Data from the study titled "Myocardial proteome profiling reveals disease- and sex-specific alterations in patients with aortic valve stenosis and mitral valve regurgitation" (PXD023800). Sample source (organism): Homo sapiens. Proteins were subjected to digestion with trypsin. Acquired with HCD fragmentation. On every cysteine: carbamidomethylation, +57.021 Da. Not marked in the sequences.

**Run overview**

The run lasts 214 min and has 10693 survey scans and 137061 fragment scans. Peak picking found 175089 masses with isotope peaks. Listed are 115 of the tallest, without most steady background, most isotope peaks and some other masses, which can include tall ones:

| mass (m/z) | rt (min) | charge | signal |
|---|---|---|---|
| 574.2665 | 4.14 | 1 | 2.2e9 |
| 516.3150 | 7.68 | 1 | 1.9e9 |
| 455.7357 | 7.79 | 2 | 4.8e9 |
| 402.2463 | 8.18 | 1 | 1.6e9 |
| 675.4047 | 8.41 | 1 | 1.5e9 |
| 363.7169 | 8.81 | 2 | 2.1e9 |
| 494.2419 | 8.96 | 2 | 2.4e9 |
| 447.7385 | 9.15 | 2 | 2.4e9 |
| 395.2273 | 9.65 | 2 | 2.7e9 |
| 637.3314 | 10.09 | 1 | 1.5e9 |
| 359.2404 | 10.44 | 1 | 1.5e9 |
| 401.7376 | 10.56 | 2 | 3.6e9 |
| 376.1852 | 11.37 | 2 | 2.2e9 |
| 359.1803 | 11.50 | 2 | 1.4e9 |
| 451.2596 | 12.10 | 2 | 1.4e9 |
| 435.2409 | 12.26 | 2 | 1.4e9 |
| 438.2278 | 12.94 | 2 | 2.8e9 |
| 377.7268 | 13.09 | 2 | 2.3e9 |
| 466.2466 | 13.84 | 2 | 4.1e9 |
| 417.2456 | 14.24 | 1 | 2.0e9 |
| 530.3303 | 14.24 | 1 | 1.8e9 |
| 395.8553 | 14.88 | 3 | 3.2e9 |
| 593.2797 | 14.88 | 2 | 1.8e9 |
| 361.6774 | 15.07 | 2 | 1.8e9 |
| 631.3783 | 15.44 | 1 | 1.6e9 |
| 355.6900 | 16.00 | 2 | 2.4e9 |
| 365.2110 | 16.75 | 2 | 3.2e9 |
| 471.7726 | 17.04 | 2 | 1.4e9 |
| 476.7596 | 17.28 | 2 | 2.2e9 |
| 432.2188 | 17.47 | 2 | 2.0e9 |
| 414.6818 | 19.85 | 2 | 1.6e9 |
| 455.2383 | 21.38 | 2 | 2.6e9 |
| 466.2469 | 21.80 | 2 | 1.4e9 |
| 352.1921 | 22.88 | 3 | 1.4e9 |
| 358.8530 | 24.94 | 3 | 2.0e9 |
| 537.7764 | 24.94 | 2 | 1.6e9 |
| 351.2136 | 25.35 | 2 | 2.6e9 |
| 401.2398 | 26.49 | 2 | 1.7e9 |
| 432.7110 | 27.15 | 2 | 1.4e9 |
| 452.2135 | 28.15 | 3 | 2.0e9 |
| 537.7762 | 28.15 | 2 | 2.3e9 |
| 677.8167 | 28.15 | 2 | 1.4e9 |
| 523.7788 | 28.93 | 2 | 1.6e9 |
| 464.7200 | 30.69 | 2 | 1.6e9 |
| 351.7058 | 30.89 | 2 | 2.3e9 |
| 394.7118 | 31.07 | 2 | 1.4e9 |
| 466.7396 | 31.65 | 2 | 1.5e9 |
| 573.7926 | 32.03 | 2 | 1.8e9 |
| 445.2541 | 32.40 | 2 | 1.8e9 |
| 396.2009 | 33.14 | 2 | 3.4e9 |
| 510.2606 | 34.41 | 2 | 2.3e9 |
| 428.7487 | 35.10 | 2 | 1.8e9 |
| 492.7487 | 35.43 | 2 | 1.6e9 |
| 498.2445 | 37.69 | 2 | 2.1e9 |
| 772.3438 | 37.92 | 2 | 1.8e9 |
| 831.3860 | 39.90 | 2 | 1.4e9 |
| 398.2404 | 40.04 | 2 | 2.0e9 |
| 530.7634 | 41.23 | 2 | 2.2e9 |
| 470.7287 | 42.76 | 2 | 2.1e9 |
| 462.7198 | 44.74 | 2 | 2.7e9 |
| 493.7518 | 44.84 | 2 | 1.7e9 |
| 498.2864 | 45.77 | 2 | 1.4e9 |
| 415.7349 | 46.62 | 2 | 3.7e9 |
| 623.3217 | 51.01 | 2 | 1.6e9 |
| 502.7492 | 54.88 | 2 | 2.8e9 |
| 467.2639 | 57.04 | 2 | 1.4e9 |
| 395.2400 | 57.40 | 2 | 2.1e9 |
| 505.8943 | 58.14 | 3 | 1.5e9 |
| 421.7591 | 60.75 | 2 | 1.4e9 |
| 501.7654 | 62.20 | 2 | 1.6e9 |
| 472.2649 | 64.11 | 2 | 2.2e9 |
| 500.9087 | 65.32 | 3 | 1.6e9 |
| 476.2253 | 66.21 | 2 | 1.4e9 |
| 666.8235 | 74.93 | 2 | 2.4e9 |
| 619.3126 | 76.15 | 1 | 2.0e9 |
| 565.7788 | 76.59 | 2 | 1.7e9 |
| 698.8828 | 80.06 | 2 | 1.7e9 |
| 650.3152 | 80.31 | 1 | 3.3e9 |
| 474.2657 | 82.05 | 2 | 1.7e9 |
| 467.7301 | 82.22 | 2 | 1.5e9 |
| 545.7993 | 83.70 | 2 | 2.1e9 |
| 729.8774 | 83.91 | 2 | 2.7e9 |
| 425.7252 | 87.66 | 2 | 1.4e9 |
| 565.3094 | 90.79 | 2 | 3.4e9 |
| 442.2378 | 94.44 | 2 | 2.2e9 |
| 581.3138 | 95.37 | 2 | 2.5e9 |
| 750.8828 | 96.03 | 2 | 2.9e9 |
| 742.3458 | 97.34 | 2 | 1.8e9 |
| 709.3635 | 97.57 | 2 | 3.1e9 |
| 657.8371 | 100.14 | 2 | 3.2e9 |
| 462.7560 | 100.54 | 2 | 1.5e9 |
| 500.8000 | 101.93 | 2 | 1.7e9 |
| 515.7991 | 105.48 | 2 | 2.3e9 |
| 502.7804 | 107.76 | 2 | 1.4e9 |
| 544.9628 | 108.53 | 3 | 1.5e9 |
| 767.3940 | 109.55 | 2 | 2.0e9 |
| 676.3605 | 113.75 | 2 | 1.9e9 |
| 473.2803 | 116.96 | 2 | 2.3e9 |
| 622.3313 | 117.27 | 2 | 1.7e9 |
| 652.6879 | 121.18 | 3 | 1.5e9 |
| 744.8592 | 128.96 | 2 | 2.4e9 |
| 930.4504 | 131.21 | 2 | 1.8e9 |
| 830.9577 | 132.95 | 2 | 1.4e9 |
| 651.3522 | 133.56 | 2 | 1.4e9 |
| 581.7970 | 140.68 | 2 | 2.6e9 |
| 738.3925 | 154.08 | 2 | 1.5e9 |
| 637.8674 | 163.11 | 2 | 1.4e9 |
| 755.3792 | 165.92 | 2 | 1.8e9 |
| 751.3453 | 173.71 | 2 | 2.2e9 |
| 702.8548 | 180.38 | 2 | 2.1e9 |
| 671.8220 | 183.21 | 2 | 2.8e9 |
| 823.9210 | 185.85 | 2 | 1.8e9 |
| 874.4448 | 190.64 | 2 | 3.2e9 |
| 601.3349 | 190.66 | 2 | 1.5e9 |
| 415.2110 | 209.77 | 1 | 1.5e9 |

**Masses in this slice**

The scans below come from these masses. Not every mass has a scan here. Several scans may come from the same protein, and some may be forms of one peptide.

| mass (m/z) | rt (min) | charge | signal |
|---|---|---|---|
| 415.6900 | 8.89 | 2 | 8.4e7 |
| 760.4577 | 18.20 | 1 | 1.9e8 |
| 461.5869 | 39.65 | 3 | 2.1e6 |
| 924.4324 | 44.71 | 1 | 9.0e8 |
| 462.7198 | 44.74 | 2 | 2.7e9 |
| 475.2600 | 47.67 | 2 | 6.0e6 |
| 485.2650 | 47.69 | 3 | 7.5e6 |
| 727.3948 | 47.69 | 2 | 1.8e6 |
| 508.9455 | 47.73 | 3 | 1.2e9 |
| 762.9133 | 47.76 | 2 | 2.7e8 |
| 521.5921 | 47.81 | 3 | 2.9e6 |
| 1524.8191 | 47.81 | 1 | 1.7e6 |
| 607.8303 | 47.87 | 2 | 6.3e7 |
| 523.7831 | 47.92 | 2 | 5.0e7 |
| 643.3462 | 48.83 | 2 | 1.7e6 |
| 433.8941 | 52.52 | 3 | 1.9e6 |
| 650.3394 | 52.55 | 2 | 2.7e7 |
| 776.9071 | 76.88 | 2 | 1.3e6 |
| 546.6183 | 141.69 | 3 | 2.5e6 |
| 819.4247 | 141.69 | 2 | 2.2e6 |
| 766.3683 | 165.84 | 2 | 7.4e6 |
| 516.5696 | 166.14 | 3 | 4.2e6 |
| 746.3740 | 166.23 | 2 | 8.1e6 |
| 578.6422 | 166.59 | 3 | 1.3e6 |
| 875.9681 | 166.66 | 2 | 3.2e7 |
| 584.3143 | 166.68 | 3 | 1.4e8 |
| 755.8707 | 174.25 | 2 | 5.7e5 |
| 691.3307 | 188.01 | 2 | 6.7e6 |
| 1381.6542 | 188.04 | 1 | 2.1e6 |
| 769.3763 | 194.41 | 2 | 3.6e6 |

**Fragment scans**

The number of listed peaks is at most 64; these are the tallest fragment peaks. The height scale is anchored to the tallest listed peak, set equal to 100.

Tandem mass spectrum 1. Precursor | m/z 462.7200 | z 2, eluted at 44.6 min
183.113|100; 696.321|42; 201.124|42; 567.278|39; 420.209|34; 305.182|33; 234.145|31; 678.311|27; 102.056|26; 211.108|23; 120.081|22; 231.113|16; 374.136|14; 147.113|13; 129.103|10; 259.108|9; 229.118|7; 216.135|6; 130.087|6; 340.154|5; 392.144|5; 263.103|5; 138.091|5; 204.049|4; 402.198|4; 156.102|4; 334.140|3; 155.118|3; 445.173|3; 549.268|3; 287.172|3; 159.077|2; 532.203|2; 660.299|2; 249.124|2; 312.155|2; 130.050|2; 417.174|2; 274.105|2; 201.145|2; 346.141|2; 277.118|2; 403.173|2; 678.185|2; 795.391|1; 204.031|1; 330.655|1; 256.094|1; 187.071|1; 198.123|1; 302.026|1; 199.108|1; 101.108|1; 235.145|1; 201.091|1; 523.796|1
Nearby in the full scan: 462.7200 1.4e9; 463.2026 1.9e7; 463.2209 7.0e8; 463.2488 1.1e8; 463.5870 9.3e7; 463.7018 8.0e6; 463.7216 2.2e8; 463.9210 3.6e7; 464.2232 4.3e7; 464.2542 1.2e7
Plausible peptides:
* EVEFDASK, 99%
Assignments: 101.11 imm(K), 102.06 a1, 120.08 imm(F), 129.10 y1-H2O, 130.09 y1-NH3, 147.11 y1, 159.08 AS internal, 187.07 DA internal, 201.12 a2, 211.11 b2-H2O, 216.14 y2-H2O, 229.12 b2, 234.15 y2, 249.12 EF-CO internal, 256.09 DAS-H2O internal, 259.11 EF-H2O internal, 263.10 FD internal, 274.11 DAS internal, 277.12 EF internal, 287.17 y3-H2O, 305.18 y3, 334.14 FDA internal, 340.15 b3-H2O, 374.14 EFD-H2O internal, 392.14 EFD internal, 402.20 y4-H2O, 420.21 y4, 549.27 y5-H2O, 567.28 y5, 678.31 y6-H2O, 696.32 y6, 795.39 y7

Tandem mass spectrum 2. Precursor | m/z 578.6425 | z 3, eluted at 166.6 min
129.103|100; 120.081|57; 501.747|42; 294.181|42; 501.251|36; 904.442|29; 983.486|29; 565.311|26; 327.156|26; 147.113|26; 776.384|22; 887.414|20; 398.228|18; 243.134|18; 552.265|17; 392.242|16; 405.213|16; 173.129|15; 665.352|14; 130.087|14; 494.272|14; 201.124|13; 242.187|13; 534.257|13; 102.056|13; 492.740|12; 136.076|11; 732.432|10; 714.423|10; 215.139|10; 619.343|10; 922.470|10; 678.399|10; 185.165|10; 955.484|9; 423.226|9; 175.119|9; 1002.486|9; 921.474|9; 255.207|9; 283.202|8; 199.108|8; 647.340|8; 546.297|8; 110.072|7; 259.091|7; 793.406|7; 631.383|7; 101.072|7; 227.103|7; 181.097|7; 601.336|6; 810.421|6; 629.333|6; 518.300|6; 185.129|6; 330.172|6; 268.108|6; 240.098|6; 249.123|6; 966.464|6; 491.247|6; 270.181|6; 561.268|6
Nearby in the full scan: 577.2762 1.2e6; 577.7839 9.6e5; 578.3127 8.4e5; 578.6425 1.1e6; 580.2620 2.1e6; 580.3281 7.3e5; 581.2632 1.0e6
Plausible peptides:
* IKIEFTPEQ[Ammonia-loss]IEEFK, 30%
Assignments: 102.06 imm(E), 120.08 imm(F), 129.10 y1-H2O, 130.09 y1-NH3, 147.11 y1, 242.19 b2, 294.18 y2, 405.21 y3-H2O, 423.23 y3, 492.74 y8-H2O 2+, 501.75 y8 2+, 518.30 KIEF internal, 534.26 y4-H2O, 552.27 y4, 631.38 b5, 647.34 y5-H2O, 665.35 y5, 714.42 b6-H2O, 732.43 b6, 776.38 y6, 887.41 y7-H2O, 1002.49 y8

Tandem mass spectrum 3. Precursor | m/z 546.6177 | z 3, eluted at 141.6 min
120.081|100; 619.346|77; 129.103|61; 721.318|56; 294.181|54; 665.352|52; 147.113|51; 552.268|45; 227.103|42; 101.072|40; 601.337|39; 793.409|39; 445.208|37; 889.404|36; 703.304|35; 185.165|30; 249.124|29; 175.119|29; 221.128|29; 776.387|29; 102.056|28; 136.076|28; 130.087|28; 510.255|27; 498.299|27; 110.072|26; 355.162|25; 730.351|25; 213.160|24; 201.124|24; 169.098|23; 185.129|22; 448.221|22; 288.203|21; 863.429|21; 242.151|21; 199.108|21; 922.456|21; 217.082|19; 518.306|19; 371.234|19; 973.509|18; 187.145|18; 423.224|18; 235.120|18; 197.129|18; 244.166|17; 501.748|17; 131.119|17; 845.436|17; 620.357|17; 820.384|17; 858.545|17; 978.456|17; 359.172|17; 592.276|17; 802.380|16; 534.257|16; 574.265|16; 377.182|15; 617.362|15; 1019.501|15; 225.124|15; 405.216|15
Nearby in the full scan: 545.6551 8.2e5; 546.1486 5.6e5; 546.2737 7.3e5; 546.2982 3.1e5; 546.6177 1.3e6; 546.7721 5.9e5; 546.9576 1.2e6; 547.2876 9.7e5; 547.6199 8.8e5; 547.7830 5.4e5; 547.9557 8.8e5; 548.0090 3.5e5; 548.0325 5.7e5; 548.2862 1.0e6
Plausible peptides:
* KIEFTPEQIEEFK, 99%
Assignments: 101.07 imm(Q), 102.06 imm(E), 120.08 imm(F), 129.10 y1-H2O, 130.09 y1-NH3, 147.11 y1, 199.11 TP internal, 221.13 FT-CO internal, 227.10 PE internal, 242.15 QI internal, 249.12 FT internal, 294.18 y2, 355.16 PEQ internal, 371.23 b3, 405.22 y3-H2O, 423.22 y3, 501.75 y8-NH3 2+, 510.26 y8 2+, 518.31 b4, 534.26 y4-H2O, 552.27 y4, 601.34 b5-H2O, 619.35 b5, 665.35 y5, 776.39 y6-NH3, 793.41 y6, 845.44 b7, 922.46 y7, 973.51 b8, 1019.50 y8

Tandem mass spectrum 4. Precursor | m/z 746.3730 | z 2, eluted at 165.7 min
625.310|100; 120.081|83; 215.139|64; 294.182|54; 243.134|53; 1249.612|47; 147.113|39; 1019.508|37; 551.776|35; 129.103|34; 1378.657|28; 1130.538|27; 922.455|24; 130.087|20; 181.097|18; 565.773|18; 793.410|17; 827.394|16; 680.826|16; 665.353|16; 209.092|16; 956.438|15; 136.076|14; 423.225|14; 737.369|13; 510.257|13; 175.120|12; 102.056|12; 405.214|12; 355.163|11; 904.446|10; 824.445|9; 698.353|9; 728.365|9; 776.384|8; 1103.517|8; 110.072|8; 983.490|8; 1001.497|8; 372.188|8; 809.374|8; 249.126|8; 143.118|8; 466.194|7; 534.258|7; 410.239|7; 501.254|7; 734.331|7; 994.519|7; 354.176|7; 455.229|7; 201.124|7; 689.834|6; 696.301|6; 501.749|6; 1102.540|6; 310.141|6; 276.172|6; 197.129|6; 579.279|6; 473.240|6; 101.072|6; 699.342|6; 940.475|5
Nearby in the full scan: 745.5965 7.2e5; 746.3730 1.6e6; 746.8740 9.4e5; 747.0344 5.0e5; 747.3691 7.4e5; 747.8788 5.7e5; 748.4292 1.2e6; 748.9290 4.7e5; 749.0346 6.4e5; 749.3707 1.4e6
Against scan 3, this peptide measures about 146.10 Da lighter. The peaks in common include scan 3's y1, y2, y3, y5, y6, y7, y8 and y8 2+. Shifted by that mass: scan 3's b5 to 473.24 (b4 here), b7 to 699.34 (b6 here), b8 to 827.39 (b7 here).
Plausible peptides:
* IEFT[Dehydrated]PEQIEEFK, 90%
Assignments: 101.07 imm(Q), 102.06 imm(E), 120.08 imm(F), 129.10 y1-H2O, 130.09 y1-NH3, 147.11 y1, 181.10 T[Dehydrated]P internal, 215.14 a2, 243.13 b2, 276.17 y2-H2O, 294.18 y2, 310.14 T[Dehydrated]PE internal, 355.16 PEQ internal, 372.19 b3-H2O, 405.21 y3-H2O, 423.23 y3, 455.23 b4-H2O, 473.24 b4, 501.25 y8-H2O 2+, 501.75 y8-NH3 2+, 510.26 y8 2+, 534.26 y4-H2O, 551.78 y9 2+, 625.31 y10 2+, 665.35 y5, 680.83 y11-H2O 2+, 689.83 y11 2+, 699.34 b6, 737.37 prec-H2O 2+, 776.38 y6-NH3, 793.41 y6, 827.39 b7, 904.45 y7-H2O, 922.46 y7, 940.48 b8, 1001.50 y8-H2O, 1019.51 y8, 1102.54 y9, 1249.61 y10, 1378.66 y11

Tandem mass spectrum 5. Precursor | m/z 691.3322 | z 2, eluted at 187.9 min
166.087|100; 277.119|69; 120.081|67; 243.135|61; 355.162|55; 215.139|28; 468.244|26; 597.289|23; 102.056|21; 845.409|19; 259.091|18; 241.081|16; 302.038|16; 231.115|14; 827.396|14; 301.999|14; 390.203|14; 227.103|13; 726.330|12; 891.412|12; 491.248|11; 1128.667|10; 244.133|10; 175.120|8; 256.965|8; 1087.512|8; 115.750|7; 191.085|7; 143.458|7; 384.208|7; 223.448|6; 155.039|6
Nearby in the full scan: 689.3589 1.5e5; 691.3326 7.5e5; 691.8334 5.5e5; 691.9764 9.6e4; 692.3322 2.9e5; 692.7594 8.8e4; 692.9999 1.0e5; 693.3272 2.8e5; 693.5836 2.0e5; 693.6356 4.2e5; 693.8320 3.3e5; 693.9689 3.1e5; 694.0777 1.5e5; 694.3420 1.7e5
Plausible peptides:
* IEFTPEQIEEF, 99%
Assignments: 102.06 imm(E), 120.08 imm(F), 166.09 y1, 215.14 a2, 227.10 PE internal, 241.08 EE-H2O internal, 243.14 b2, 259.09 EE internal, 277.12 y2-H2O, 355.16 PEQ internal, 390.20 b3, 468.24 PEQI internal, 491.25 b4, 597.29 PEQIE internal, 726.33 PEQIEE internal, 827.40 b7-H2O, 845.41 b7, 891.41 y7

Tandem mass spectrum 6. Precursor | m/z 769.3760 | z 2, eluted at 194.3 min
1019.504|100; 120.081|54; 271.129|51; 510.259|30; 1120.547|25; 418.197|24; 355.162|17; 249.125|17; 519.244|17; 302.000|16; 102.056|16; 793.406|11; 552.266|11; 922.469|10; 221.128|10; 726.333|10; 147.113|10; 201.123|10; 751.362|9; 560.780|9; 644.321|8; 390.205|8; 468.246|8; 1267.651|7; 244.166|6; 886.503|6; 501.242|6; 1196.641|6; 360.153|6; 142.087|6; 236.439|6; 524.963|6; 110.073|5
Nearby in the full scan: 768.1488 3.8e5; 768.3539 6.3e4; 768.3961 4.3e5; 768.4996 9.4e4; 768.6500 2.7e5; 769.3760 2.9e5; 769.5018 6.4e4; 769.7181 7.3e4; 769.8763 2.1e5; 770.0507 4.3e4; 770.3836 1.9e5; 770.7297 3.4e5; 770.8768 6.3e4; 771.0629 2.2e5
Compared with scan 4, this peptide measures about 46.01 Da heavier. The peaks in common include scan 4's y1, y6, y8 and y8 2+. Shifted by that mass: that scan's b4 to 519.24.
Plausible peptides:
* [Formyl]-IEFTPEQIEEFK, 85%
Assignments: 102.06 imm(E), 120.08 imm(F), 142.09 b1, 147.11 y1, 221.13 FT-CO internal, 249.13 FT internal, 271.13 b2, 355.16 PEQ internal, 390.21 a3, 418.20 b3, 468.25 PEQI internal, 510.26 y8 2+, 519.24 b4, 552.27 y4, 560.78 y9 2+, 726.33 PEQIEE internal, 793.41 y6, 1019.50 y8, 1120.55 y9

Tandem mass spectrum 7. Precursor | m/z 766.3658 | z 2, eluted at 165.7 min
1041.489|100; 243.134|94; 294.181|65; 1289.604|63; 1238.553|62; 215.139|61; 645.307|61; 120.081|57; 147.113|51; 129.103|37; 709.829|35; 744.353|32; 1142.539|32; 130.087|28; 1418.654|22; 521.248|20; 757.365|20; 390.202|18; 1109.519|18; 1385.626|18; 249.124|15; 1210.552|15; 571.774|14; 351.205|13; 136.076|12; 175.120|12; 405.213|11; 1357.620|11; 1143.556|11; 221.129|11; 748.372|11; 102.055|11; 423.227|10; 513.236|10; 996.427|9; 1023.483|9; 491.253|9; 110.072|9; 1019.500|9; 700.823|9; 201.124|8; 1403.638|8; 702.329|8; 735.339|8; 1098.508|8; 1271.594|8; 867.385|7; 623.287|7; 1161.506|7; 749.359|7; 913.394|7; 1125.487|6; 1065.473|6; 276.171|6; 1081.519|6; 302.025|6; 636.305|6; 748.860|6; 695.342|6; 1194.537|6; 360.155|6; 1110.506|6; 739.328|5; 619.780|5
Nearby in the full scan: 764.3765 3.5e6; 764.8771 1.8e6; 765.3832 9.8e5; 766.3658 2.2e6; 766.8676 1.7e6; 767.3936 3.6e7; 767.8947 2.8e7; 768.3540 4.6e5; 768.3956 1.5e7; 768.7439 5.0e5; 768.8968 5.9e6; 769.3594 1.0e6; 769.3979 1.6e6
Plausible peptides: unknown

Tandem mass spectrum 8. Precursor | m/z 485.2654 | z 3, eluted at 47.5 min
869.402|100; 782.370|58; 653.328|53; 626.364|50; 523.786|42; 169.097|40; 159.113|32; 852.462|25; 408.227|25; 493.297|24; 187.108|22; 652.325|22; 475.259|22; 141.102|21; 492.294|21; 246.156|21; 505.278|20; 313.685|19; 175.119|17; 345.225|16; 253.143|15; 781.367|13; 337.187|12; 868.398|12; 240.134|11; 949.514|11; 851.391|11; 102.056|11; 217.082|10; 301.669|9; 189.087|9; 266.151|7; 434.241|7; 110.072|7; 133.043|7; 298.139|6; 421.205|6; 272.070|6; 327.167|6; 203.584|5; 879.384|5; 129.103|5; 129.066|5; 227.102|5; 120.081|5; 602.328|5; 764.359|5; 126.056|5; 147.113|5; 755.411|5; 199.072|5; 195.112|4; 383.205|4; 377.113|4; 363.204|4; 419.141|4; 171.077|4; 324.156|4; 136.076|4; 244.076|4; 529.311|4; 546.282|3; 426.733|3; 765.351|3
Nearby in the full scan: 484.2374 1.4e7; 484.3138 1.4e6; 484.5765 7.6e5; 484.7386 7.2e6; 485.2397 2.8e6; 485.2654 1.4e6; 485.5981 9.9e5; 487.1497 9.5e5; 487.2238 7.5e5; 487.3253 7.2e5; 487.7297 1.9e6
Plausible peptides:
* APAPAPPPEPERPK, 98%
Assignments: 102.06 imm(E), 129.10 y1-H2O, 141.10 a2, 147.11 y1, 169.10 b2, 240.13 b3, 266.15 PAP internal, 313.69 y5 2+, 324.16 PPE internal, 337.19 b4, 363.20 PAPP internal, 383.21 PER internal, 408.23 b5, 426.73 y7 2+, 434.24 PAPAP internal, 475.26 y8 2+, 505.28 b6, 523.79 y9 2+, 529.31 y4, 602.33 b7, 626.36 y5, 755.41 y6, 852.46 y7, 949.51 y8

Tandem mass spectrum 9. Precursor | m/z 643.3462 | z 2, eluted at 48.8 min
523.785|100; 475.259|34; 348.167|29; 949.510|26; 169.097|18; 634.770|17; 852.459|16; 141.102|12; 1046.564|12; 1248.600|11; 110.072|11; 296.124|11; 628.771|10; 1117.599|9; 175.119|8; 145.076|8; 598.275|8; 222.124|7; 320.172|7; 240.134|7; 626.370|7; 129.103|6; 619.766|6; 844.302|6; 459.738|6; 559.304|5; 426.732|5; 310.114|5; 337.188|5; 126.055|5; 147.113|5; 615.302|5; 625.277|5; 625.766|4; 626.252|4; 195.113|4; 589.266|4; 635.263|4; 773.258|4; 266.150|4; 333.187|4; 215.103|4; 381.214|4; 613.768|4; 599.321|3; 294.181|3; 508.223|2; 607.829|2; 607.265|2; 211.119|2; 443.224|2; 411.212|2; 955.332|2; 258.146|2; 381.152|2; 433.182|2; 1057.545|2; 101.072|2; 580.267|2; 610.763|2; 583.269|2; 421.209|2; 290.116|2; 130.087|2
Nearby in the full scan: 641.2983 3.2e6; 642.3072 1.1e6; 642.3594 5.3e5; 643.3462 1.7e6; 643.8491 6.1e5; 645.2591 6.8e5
Against scan 8, this peptide measures about 168.10 Da lighter. Recurring here: that scan's b3, b4, y1, y7, y7 2+, y8, y8 2+ and y9 2+.
Plausible peptides:
* APAPPPEPERPK, 99%
Assignments: 129.10 y1-H2O, 130.09 y1-NH3, 141.10 a2, 147.11 y1, 169.10 b2, 195.11 PP internal, 222.12 b3-H2O, 240.13 b3, 266.15 PAP internal, 337.19 b4, 421.21 PPPE internal, 426.73 y7 2+, 475.26 y8 2+, 523.79 y9 2+, 559.30 y10 2+, 599.32 y11-NH3 2+, 607.83 y11 2+, 852.46 y7, 949.51 y8, 1046.56 y9, 1117.60 y10

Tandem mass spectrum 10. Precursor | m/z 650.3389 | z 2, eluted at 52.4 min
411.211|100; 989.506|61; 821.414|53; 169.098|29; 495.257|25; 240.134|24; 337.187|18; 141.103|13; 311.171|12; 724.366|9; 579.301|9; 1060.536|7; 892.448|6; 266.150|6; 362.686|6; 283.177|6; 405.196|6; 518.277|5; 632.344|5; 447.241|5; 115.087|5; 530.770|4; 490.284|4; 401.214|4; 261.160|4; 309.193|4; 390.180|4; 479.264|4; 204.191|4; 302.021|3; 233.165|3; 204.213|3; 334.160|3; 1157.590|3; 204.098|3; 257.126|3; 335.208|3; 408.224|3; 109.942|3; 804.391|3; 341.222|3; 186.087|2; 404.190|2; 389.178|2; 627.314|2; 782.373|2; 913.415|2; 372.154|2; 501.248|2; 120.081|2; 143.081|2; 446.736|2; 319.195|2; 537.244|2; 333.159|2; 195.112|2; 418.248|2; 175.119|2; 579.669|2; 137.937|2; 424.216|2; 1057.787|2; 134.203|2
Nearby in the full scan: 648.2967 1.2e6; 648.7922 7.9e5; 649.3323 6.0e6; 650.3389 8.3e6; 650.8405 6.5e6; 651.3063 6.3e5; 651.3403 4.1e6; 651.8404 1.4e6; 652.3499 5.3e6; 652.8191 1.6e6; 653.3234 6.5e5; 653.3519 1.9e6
Plausible peptides:
* AAPAPAPPPEPER, 99%
Assignments: 115.09 a2, 141.10 AP-CO internal, 143.08 b2, 169.10 AP internal, 175.12 y1, 195.11 PP internal, 240.13 b3, 266.15 PAP internal, 283.18 a4, 311.17 b4, 337.19 APAP internal, 362.69 y6 2+, 401.21 y3, 408.22 b5, 411.21 y7 2+, 446.74 y8 2+, 479.26 b6, 495.26 y9 2+, 530.77 y10 2+, 579.30 y11 2+, 627.31 y5, 724.37 y6, 804.39 y7-NH3, 821.41 y7, 892.45 y8, 989.51 y9, 1060.54 y10, 1157.59 y11

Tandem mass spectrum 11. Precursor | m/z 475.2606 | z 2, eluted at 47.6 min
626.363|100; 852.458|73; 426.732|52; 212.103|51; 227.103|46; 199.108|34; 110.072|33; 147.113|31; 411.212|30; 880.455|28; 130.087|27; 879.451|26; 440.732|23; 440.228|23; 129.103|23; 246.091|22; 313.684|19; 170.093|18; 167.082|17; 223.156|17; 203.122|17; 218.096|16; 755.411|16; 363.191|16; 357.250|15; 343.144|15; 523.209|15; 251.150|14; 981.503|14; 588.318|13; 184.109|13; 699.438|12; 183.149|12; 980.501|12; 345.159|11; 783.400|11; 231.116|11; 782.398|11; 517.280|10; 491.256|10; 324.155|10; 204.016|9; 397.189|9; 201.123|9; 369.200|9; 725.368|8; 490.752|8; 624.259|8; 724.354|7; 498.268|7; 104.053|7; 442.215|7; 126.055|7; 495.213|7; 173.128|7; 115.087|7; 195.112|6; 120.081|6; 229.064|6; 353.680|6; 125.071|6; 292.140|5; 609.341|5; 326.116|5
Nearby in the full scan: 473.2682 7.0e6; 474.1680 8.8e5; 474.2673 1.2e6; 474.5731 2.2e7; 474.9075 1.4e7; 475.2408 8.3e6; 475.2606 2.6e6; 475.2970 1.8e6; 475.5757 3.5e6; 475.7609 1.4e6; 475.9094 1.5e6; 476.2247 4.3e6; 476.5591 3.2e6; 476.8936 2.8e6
Against scan 9, the neutral mass is about 336.17 Da lighter. Shared peaks include that scan's y1, y7 and y7 2+.
Plausible peptides:
* PPEPERPK, 98%
Assignments: 129.10 y1-H2O, 130.09 y1-NH3, 147.11 y1, 195.11 b2, 313.68 y5 2+, 324.16 b3, 353.68 b6 2+, 369.20 y6-H2O 2+, 426.73 y7 2+, 609.34 y5-NH3, 626.36 y5, 755.41 y6, 852.46 y7

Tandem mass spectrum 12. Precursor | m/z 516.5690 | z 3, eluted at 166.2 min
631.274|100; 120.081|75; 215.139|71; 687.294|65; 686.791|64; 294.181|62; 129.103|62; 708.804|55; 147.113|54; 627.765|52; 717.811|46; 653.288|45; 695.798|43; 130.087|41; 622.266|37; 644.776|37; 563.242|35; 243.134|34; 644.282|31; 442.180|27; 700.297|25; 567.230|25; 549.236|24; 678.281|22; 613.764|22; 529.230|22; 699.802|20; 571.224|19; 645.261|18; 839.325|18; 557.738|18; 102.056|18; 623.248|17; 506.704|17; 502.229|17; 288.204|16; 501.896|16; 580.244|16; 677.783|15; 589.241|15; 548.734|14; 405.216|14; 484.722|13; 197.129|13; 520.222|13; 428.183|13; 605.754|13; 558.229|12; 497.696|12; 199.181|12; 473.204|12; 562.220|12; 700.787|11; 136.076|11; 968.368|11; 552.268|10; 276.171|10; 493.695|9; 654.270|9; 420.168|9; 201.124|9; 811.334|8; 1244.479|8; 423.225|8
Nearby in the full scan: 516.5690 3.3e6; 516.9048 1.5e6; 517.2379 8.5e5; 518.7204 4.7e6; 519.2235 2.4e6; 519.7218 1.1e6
Compared with scan 4, the neutral mass is about 55.95 Da heavier. Recurring here: that scan's b2, y1, y2 and y3. Shifted by that mass, divided by the ion's charge: that scan's y10 2+ to 653.29, y11 2+ to 717.81.
Plausible peptides:
* IEFTPEQIEEFK plus a calcium ion in place of two protons (+37.947 Da), site not determined, 90%
Assignments: 102.06 imm(E), 120.08 imm(F), 129.10 y1-H2O, 130.09 y1-NH3, 147.11 y1, 215.14 a2, 243.13 b2, 276.17 y2-H2O, 294.18 y2, 405.22 y3-H2O, 423.23 y3, 520.22 y8-H2O 2+, 529.23 y8 2+, 552.27 y4, 644.28 y10-H2O 2+, 644.78 y10-NH3 2+, 653.29 y10 2+, 708.80 y11-H2O 2+, 717.81 y11 2+

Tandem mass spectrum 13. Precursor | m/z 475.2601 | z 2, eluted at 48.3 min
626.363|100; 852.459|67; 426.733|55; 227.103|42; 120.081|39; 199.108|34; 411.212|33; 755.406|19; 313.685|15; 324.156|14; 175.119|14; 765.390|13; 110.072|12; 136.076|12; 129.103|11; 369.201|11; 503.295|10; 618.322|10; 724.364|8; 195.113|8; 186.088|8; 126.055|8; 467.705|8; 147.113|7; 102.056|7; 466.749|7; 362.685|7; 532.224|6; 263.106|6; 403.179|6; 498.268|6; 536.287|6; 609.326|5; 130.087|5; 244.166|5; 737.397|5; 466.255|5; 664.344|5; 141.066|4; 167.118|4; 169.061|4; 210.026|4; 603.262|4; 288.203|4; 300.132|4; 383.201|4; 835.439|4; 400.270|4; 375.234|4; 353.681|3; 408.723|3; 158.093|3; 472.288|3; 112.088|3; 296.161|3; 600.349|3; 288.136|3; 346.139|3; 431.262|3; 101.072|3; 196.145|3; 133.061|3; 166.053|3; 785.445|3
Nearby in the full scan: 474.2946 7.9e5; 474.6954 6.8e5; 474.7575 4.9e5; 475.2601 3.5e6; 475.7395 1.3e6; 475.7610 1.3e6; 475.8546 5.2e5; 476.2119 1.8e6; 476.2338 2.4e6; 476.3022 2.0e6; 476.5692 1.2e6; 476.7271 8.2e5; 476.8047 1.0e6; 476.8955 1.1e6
Same precursor as scan 11. Shared peaks include that scan's b3, b6 2+, y1, y5, y5 2+, y6, y7 and y7 2+.
Plausible peptides:
* PPEPERPK, 99%
Assignments: 102.06 imm(E), 112.09 imm(R-NH3), 129.10 y1-H2O, 130.09 y1-NH3, 147.11 y1, 167.12 a2, 195.11 b2, 199.11 PE-CO internal, 227.10 PE internal, 244.17 y2, 296.16 a3, 313.69 y5 2+, 324.16 b3, 353.68 b6 2+, 369.20 y6-H2O 2+, 383.20 PER internal, 400.27 y3, 426.73 y7 2+, 466.26 prec-H2O 2+, 466.75 prec-NH3 2+, 626.36 y5, 737.40 y6-H2O, 755.41 y6, 835.44 y7-NH3, 852.46 y7

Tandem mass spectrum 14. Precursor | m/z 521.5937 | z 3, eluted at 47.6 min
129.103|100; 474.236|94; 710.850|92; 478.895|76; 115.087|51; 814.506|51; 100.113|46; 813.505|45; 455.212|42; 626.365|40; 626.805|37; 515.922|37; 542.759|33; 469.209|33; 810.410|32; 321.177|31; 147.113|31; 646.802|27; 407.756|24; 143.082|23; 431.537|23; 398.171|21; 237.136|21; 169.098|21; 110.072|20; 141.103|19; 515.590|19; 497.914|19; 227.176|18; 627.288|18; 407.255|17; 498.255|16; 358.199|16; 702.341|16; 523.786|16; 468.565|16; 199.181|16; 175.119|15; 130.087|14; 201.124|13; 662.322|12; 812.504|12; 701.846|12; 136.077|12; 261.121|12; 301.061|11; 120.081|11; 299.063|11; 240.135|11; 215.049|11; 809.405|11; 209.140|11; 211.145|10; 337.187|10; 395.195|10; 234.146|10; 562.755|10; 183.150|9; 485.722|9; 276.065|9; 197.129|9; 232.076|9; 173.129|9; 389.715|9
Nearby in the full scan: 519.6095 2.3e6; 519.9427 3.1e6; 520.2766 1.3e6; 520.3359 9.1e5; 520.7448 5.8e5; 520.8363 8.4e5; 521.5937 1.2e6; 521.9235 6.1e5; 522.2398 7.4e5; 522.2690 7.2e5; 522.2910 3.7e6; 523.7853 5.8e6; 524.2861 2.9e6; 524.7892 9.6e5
Plausible peptides:
* AAPAPAPPPEPERPK, carrying a calcium ion in place of two protons (+37.947 Da) at an undetermined site, 40%
Assignments: 115.09 a2, 129.10 y1-H2O, 130.09 y1-NH3, 143.08 b2, 147.11 y1, 240.14 b3, 337.19 APAP internal, 474.24 y13 3+, 485.72 y8-NH3 2+, 497.91 y14 3+, 515.59 prec-H2O 3+, 515.92 prec-NH3 3+, 542.76 y9 2+, 626.37 y5, 626.81 y11 2+, 662.32 y12 2+, 701.85 y13-H2O 2+, 702.34 y13-NH3 2+, 710.85 y13 2+

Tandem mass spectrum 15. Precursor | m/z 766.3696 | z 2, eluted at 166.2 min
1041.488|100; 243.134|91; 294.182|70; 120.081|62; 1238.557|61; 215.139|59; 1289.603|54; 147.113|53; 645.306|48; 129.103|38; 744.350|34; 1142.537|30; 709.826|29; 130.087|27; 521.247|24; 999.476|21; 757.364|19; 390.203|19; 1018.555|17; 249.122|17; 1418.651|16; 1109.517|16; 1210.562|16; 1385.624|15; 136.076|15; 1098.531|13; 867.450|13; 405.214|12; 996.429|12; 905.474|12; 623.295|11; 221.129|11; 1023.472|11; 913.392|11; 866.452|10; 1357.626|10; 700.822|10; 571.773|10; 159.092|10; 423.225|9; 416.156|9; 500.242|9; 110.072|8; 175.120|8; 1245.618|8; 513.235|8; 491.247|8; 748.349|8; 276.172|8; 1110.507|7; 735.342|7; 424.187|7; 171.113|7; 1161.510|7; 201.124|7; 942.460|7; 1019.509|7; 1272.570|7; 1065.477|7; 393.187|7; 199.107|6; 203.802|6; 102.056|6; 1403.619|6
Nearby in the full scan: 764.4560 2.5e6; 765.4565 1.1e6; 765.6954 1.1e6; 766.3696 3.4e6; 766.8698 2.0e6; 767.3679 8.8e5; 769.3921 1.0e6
Compared with scan 12, this peptide measures about 15.96 Da lighter. The peaks in common include scan 12's b2, y1, y2 and y3. Moved by the same mass, divided by the ion's charge: that scan's y8 2+ to 521.25, y10 2+ to 645.31, y11 2+ to 709.83.
Plausible peptides:
* IEFTPEQIEEFK with a sodium ion in place of a proton (+21.982 Da) (unlocalised), 90%
Assignments: 102.06 imm(E), 120.08 imm(F), 129.10 y1-H2O, 130.09 y1-NH3, 147.11 y1, 171.11 TP-CO internal, 199.11 TP internal, 215.14 a2, 221.13 FT-CO internal, 243.13 b2, 249.12 FT internal, 276.17 y2-H2O, 294.18 y2, 390.20 b3, 405.21 y3-H2O, 423.23 y3, 491.25 b4, 521.25 y8 2+, 571.77 y9 2+, 645.31 y10 2+, 700.82 y11-H2O 2+, 709.83 y11 2+, 757.36 prec-H2O 2+, 1023.47 y8-H2O, 1041.49 y8, 1109.52 b9, 1142.54 y9, 1210.56 a10, 1238.56 b10, 1272.57 y10-NH3, 1289.60 y10, 1357.63 a11, 1385.62 b11, 1418.65 y11

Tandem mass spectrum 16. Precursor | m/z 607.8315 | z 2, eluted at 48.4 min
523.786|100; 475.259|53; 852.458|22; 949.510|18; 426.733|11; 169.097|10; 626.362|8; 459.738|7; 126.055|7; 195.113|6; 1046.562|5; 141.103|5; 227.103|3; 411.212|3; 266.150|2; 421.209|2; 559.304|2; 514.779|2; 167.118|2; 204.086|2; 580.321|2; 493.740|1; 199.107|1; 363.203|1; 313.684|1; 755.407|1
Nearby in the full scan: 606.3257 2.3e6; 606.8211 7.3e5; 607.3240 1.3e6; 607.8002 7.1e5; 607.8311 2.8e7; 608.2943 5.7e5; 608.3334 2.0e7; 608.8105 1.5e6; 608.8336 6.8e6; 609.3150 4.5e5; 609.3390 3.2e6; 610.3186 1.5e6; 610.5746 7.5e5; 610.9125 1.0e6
Relative to scan 9, this peptide measures about 71.03 Da lighter. Shared peaks include that scan's y7, y7 2+, y8, y8 2+, y9, y9 2+ and y10 2+.
Plausible peptides:
* PAPPPEPERPK, 99%
Assignments: 141.10 a2, 167.12 PP-CO internal, 169.10 b2, 195.11 PP internal, 199.11 PE-CO internal, 227.10 PE internal, 266.15 b3, 313.68 y5 2+, 363.20 b4, 421.21 PPPE internal, 426.73 y7 2+, 475.26 y8 2+, 514.78 y9-H2O 2+, 523.79 y9 2+, 559.30 y10 2+, 626.36 y5, 755.41 y6, 852.46 y7, 949.51 y8, 1046.56 y9

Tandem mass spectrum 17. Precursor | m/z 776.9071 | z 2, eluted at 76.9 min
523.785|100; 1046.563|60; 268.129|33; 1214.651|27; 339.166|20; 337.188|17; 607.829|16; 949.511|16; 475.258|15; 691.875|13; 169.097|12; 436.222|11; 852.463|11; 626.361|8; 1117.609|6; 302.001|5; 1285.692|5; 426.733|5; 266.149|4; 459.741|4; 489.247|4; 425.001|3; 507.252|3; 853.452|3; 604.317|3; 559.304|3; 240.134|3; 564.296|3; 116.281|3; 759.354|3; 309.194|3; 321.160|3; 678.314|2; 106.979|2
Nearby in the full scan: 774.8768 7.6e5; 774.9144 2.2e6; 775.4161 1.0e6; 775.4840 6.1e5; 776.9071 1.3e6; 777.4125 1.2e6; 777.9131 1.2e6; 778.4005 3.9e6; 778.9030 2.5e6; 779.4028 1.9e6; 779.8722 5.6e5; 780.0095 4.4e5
Compared with scan 8, the neutral mass is about 99.03 Da heavier. Recurring here: that scan's y5, y7, y7 2+, y8, y8 2+ and y9 2+. Shifted by that mass: that scan's b2 to 268.13 (b3 here), b3 to 339.17 (b4 here), b4 to 436.22 (b5 here), b5 to 507.25 (b6 here).
Plausible peptides:
* [Formyl]-AAPAPAPPPEPERPK, 80%
Assignments: 169.10 AP internal, 240.13 a3, 266.15 PAP internal, 268.13 b3, 337.19 APAP internal, 339.17 b4, 426.73 y7 2+, 436.22 b5, 475.26 y8 2+, 489.25 b6-H2O, 507.25 b6, 523.79 y9 2+, 559.30 y10 2+, 607.83 y11 2+, 626.36 y5, 691.88 y13 2+, 852.46 y7, 949.51 y8, 1046.56 y9, 1117.61 y10, 1214.65 y11, 1285.69 y12

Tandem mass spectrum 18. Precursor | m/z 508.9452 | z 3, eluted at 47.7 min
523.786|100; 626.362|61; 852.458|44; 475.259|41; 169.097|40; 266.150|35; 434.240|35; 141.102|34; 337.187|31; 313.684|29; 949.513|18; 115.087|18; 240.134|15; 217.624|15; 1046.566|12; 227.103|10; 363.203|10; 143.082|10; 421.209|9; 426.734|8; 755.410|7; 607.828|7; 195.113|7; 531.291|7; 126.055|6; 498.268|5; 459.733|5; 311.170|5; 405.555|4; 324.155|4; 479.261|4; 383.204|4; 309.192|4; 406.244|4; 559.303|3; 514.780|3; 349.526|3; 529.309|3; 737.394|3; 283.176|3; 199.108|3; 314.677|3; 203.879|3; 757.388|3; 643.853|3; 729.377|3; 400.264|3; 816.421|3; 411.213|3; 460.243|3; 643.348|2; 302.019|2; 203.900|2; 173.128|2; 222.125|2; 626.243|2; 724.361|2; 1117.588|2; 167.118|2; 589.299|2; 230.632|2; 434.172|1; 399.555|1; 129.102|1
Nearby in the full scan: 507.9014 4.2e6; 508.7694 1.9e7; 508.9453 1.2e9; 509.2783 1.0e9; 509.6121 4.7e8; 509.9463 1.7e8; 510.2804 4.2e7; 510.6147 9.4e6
Compared with scan 8, the neutral mass is about 71.04 Da heavier. The two peak together, so the shorter may have broken off the longer in the ion source. The peaks in common include scan 8's y5, y5 2+, y6, y7, y7 2+, y8, y8 2+ and y9 2+. Moved by the same mass: scan 8's b2 to 240.13 (b3 here), b3 to 311.17 (b4 here), b5 to 479.26 (b6 here).
Plausible peptides:
* AAPAPAPPPEPERPK, 99%
Assignments: 115.09 a2, 129.10 y1-H2O, 141.10 AP-CO internal, 143.08 b2, 167.12 PP-CO internal, 169.10 AP internal, 195.11 PP internal, 199.11 PE-CO internal, 222.13 b3-H2O, 227.10 PE internal, 240.13 b3, 266.15 PAP internal, 283.18 a4, 311.17 b4, 313.68 y5 2+, 324.16 PPE internal, 337.19 APAP internal, 363.20 PAPP internal, 383.20 PER internal, 400.26 y3, 421.21 PPPE internal, 426.73 y7 2+, 434.24 PAPAP internal, 475.26 y8 2+, 479.26 b6, 514.78 y9-H2O 2+, 523.79 y9 2+, 529.31 y4, 531.29 PAPAPP internal, 559.30 y10 2+, 589.30 PAPPPE internal, 607.83 y11 2+, 626.36 y5, 643.35 y12 2+, 643.85 y12 2+ iso1, 737.39 y6-H2O, 755.41 y6, 852.46 y7, 949.51 y8, 1046.57 y9, 1117.59 y10

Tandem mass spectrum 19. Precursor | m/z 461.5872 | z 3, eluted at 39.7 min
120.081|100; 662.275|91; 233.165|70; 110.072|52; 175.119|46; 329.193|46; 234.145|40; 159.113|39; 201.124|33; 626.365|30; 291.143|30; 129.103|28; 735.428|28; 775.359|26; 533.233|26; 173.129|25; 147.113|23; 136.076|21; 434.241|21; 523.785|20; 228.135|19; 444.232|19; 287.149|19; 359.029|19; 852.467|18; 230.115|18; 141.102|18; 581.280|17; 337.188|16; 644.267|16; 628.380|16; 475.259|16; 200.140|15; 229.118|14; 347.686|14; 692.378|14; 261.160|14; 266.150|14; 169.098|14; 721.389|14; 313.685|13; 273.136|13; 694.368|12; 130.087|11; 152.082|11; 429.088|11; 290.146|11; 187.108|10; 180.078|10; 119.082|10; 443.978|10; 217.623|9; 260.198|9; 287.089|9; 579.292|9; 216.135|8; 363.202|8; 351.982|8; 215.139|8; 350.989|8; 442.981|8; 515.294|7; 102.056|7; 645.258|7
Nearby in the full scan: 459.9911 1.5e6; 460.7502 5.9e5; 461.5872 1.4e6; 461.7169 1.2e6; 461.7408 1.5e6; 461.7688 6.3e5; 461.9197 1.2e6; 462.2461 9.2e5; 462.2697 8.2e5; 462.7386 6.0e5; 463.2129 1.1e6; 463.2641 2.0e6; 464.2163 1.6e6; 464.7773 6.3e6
Against scan 8, the neutral mass is about 71.03 Da lighter. Shared peaks include scan 8's y1, y5, y5 2+, y7, y8 2+ and y9 2+. Shifted by that mass: that scan's b3 to 169.10 (b2 here), b4 to 266.15 (b3 here), b5 to 337.19 (b4 here), b6 to 434.24 (b5 here).
Plausible peptides:
* PAPAPPPEPERPK, 99%
Assignments: 102.06 imm(E), 129.10 y1-H2O, 130.09 y1-NH3, 141.10 a2, 147.11 y1, 169.10 b2, 266.15 b3, 313.69 y5 2+, 337.19 b4, 434.24 b5, 475.26 y8 2+, 523.79 y9 2+, 626.37 y5, 852.47 y7

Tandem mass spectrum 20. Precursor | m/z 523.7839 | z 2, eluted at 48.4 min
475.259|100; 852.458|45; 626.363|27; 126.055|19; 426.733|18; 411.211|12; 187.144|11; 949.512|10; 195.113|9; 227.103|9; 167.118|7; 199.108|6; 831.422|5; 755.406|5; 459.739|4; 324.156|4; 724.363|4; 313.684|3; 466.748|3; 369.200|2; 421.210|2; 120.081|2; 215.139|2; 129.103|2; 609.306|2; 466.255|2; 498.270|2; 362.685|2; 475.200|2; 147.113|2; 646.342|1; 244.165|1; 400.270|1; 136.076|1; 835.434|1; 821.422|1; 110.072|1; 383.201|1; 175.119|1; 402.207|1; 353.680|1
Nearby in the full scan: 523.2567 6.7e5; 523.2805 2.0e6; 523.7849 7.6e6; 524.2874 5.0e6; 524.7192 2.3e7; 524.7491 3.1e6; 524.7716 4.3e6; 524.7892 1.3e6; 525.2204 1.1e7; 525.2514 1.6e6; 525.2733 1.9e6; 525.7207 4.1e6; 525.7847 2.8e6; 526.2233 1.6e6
Against scan 11, the neutral mass is about 97.05 Da heavier. The peaks in common include scan 11's b2, y1, y5, y5 2+, y6, y7 and y7 2+. Moved by the same mass, divided by the ion's charge: that scan's b3 to 421.21 (b4 here), b6 2+ to 402.21 (b7 2+ here).
Plausible peptides:
* PPPEPERPK, 99%
Assignments: 129.10 y1-H2O, 147.11 y1, 167.12 a2, 195.11 b2, 199.11 PE-CO internal, 227.10 PE internal, 244.17 y2, 313.68 y5 2+, 324.16 PPE internal, 369.20 y6-H2O 2+, 400.27 y3, 402.21 b7 2+, 421.21 b4, 426.73 y7 2+, 466.26 y8-H2O 2+, 466.75 y8-NH3 2+, 475.26 y8 2+, 626.36 y5, 755.41 y6, 835.43 y7-NH3, 852.46 y7, 949.51 y8

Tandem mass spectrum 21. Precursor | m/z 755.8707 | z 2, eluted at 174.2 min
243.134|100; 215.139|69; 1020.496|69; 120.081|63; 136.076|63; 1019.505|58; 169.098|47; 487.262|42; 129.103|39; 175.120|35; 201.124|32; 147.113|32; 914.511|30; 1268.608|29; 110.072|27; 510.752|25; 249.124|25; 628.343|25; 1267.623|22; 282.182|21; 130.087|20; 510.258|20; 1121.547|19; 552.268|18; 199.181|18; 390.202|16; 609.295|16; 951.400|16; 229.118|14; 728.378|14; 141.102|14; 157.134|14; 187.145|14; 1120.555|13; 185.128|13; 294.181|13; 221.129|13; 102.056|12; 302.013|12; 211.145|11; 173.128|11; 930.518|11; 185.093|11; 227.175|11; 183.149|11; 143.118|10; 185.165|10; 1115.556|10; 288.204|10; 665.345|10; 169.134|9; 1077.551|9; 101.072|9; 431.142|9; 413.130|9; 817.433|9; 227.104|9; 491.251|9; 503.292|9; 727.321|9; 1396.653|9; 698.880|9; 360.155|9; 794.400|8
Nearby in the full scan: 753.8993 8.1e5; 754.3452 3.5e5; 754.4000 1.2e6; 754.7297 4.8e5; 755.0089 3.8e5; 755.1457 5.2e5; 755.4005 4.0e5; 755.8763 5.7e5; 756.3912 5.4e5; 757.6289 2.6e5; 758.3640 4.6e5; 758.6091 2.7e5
Compared with scan 4, this peptide measures about 19.00 Da heavier. Recurring here: scan 4's b2, y1, y2 and y5. Moved by the same mass: scan 4's y9 to 1121.55, y10 to 1268.61.
Plausible peptides:
* IEFTPEQ[Deamidated]IEEFK, 90%
* IEFTPEQIEEFK at M+1, 5%
Assignments (top candidate): 102.06 imm(E), 120.08 imm(F), 129.10 y1-H2O, 130.09 y1-NH3, 147.11 y1, 215.14 a2, 243.13 b2, 294.18 y2, 390.20 b3, 491.25 b4, 510.75 y8 2+, 552.27 y4, 665.35 y5, 727.32 PEQ[Deamidated]IEE internal, 794.40 y6, 1020.50 y8, 1121.55 y9, 1268.61 y10

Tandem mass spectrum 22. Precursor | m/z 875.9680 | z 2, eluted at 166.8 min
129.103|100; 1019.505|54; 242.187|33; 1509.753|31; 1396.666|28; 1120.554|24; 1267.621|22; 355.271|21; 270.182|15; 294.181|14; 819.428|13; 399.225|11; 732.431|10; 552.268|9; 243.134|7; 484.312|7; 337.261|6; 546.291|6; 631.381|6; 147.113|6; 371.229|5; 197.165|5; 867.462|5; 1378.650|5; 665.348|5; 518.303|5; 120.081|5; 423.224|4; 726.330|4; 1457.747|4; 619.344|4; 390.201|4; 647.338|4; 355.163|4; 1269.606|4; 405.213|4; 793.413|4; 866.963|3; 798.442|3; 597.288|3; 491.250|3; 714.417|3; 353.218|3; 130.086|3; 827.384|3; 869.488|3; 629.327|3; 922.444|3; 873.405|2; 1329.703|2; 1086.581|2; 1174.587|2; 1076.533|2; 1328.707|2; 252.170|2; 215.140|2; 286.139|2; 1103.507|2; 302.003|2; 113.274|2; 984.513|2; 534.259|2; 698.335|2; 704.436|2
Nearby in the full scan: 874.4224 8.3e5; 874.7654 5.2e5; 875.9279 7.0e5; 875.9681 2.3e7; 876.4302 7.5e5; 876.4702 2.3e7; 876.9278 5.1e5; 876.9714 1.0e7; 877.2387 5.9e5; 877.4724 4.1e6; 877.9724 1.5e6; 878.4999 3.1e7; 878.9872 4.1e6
Relative to scan 3, this peptide measures about 113.09 Da heavier. Shared peaks include that scan's y1, y2, y3, y4, y5, y6, y7 and y8. Shifted by that mass: scan 3's b3 to 484.31 (b4 here), b4 to 631.38 (b5 here), b5 to 732.43 (b6 here), b8 to 1086.58 (b9 here).
Plausible peptides:
* IKIEFTPEQIEEFK, 99%
Assignments: 120.08 imm(F), 129.10 y1-H2O, 130.09 y1-NH3, 147.11 y1, 215.14 IE-CO internal, 242.19 b2, 243.13 IE internal, 294.18 y2, 337.26 b3-H2O, 353.22 KIE-H2O internal, 355.16 PEQ internal, 355.27 b3, 371.23 KIE internal, 390.20 IEF internal, 405.21 y3-H2O, 423.22 y3, 484.31 b4, 491.25 IEFT internal, 534.26 y4-H2O, 552.27 y4, 597.29 PEQIE internal, 631.38 b5, 647.34 y5-H2O, 665.35 y5, 704.44 a6, 714.42 b6-H2O, 726.33 PEQIEE internal, 732.43 b6, 793.41 y6, 819.43 y13 2+, 866.96 prec-H2O 2+, 867.46 prec-NH3 2+, 922.44 y7, 1019.51 y8, 1086.58 b9, 1120.55 y9, 1267.62 y10, 1328.71 b11, 1329.70 b11 iso1, 1378.65 y11-H2O, 1396.67 y11, 1457.75 b12, 1509.75 y12

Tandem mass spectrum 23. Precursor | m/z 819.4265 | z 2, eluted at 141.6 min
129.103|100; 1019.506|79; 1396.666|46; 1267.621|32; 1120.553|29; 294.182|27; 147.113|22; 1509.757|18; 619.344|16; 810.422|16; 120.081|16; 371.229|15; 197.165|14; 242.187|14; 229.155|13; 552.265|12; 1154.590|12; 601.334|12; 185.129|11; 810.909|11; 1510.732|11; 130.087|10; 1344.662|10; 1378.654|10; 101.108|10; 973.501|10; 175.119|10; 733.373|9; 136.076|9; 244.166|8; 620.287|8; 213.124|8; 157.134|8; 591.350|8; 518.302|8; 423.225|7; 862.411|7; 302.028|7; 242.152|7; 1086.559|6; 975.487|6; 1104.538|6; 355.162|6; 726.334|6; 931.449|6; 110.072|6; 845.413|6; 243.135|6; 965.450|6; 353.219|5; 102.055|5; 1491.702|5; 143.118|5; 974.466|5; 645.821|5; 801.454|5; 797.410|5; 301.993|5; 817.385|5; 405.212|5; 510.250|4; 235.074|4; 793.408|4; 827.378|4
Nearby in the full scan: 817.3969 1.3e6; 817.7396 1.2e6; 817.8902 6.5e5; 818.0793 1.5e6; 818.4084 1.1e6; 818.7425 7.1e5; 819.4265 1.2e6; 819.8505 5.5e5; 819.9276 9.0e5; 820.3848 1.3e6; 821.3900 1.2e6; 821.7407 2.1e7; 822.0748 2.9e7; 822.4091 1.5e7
Same neutral mass as scan 3, in a different charge state and at about the same time. Shared peaks include that scan's b5, b8, y1, y2, y3, y4, y6 and y8.
Plausible peptides:
* KIEFTPEQIEEFK, 99%
Assignments: 101.11 a1, 102.06 imm(E), 120.08 imm(F), 129.10 y1-H2O, 130.09 y1-NH3, 147.11 y1, 242.15 QI internal, 242.19 b2, 243.14 IE internal, 294.18 y2, 353.22 b3-H2O, 355.16 PEQ internal, 371.23 b3, 405.21 y3-H2O, 423.23 y3, 518.30 b4, 552.27 y4, 591.35 a5, 601.33 b5-H2O, 619.34 b5, 726.33 PEQIEE internal, 793.41 y6, 810.42 prec-H2O 2+, 810.91 prec-NH3 2+, 973.50 b8, 1019.51 y8, 1120.55 y9, 1267.62 y10, 1344.66 b11, 1378.65 y11-H2O, 1396.67 y11, 1509.76 y12

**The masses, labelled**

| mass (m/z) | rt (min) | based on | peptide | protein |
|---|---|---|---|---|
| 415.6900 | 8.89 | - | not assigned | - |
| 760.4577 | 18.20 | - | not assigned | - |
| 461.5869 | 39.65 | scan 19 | PAPAPPPEPERPK | MYL3 |
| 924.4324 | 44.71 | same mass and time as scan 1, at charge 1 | EVEFDASK | MYL3 |
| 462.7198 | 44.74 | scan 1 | EVEFDASK | MYL3 |
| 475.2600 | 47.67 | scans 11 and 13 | PPEPERPK | MYL3 |
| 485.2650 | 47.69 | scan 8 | APAPAPPPEPERPK | MYL3 |
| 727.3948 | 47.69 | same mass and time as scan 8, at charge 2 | APAPAPPPEPERPK | MYL3 |
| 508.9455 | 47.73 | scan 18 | AAPAPAPPPEPERPK | MYL3 |
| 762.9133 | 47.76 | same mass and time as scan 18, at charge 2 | AAPAPAPPPEPERPK | MYL3 |
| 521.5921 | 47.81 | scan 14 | AAPAPAPPPEPERPK + a calcium ion in place of two protons (+37.947 Da) (site open) (only a guess) | MYL3, if the peptide is right |
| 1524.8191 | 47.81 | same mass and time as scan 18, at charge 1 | AAPAPAPPPEPERPK | MYL3 |
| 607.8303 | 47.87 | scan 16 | PAPPPEPERPK | MYL3 |
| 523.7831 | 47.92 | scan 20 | PPPEPERPK | MYL3 |
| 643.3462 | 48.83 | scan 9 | APAPPPEPERPK | MYL3 |
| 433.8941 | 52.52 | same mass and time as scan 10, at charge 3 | AAPAPAPPPEPER | MYL3 |
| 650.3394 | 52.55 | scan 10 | AAPAPAPPPEPER | MYL3 |
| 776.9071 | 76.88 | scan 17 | [Formyl]-AAPAPAPPPEPERPK (uncertain) | MYL3, if the peptide is right |
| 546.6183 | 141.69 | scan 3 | KIEFTPEQIEEFK | MYL3 |
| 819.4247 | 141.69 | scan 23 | KIEFTPEQIEEFK | MYL3 |
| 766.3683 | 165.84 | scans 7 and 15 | IEFTPEQIEEFK with a sodium ion in place of a proton (+21.982 Da); the site is not settled | MYL3 |
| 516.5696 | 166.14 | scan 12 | IEFTPEQIEEFK with a calcium ion in place of two protons (+37.947 Da); the site is not settled | MYL3 |
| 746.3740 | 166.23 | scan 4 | IEFT[Dehydrated]PEQIEEFK | MYL3 |
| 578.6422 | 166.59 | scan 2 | IKIEFTPEQ[Ammonia-loss]IEEFK (only a guess) | MYL3, if the peptide is right |
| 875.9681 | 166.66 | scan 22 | IKIEFTPEQIEEFK | MYL3 |
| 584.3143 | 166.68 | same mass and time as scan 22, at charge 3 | IKIEFTPEQIEEFK | MYL3 |
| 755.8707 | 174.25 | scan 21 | IEFTPEQ[Deamidated]IEEFK | MYL3 |
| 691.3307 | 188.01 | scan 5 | IEFTPEQIEEF | MYL3 |
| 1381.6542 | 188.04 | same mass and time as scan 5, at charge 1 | IEFTPEQIEEF | MYL3 |
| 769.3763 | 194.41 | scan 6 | [Formyl]-IEFTPEQIEEFK | MYL3 |

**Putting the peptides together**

- Scans 1, 3, 4, 5, 6, 8, 9, 10, 11, 12, 13, 15, 16, 18, 19, 20, 21, 22 and 23: 13 peptides of Myosin light chain 3 (MYL3, P08590). These scans cover residues 19-55 of its 195 residues. Scans 2, 14 and 17 may belong here too.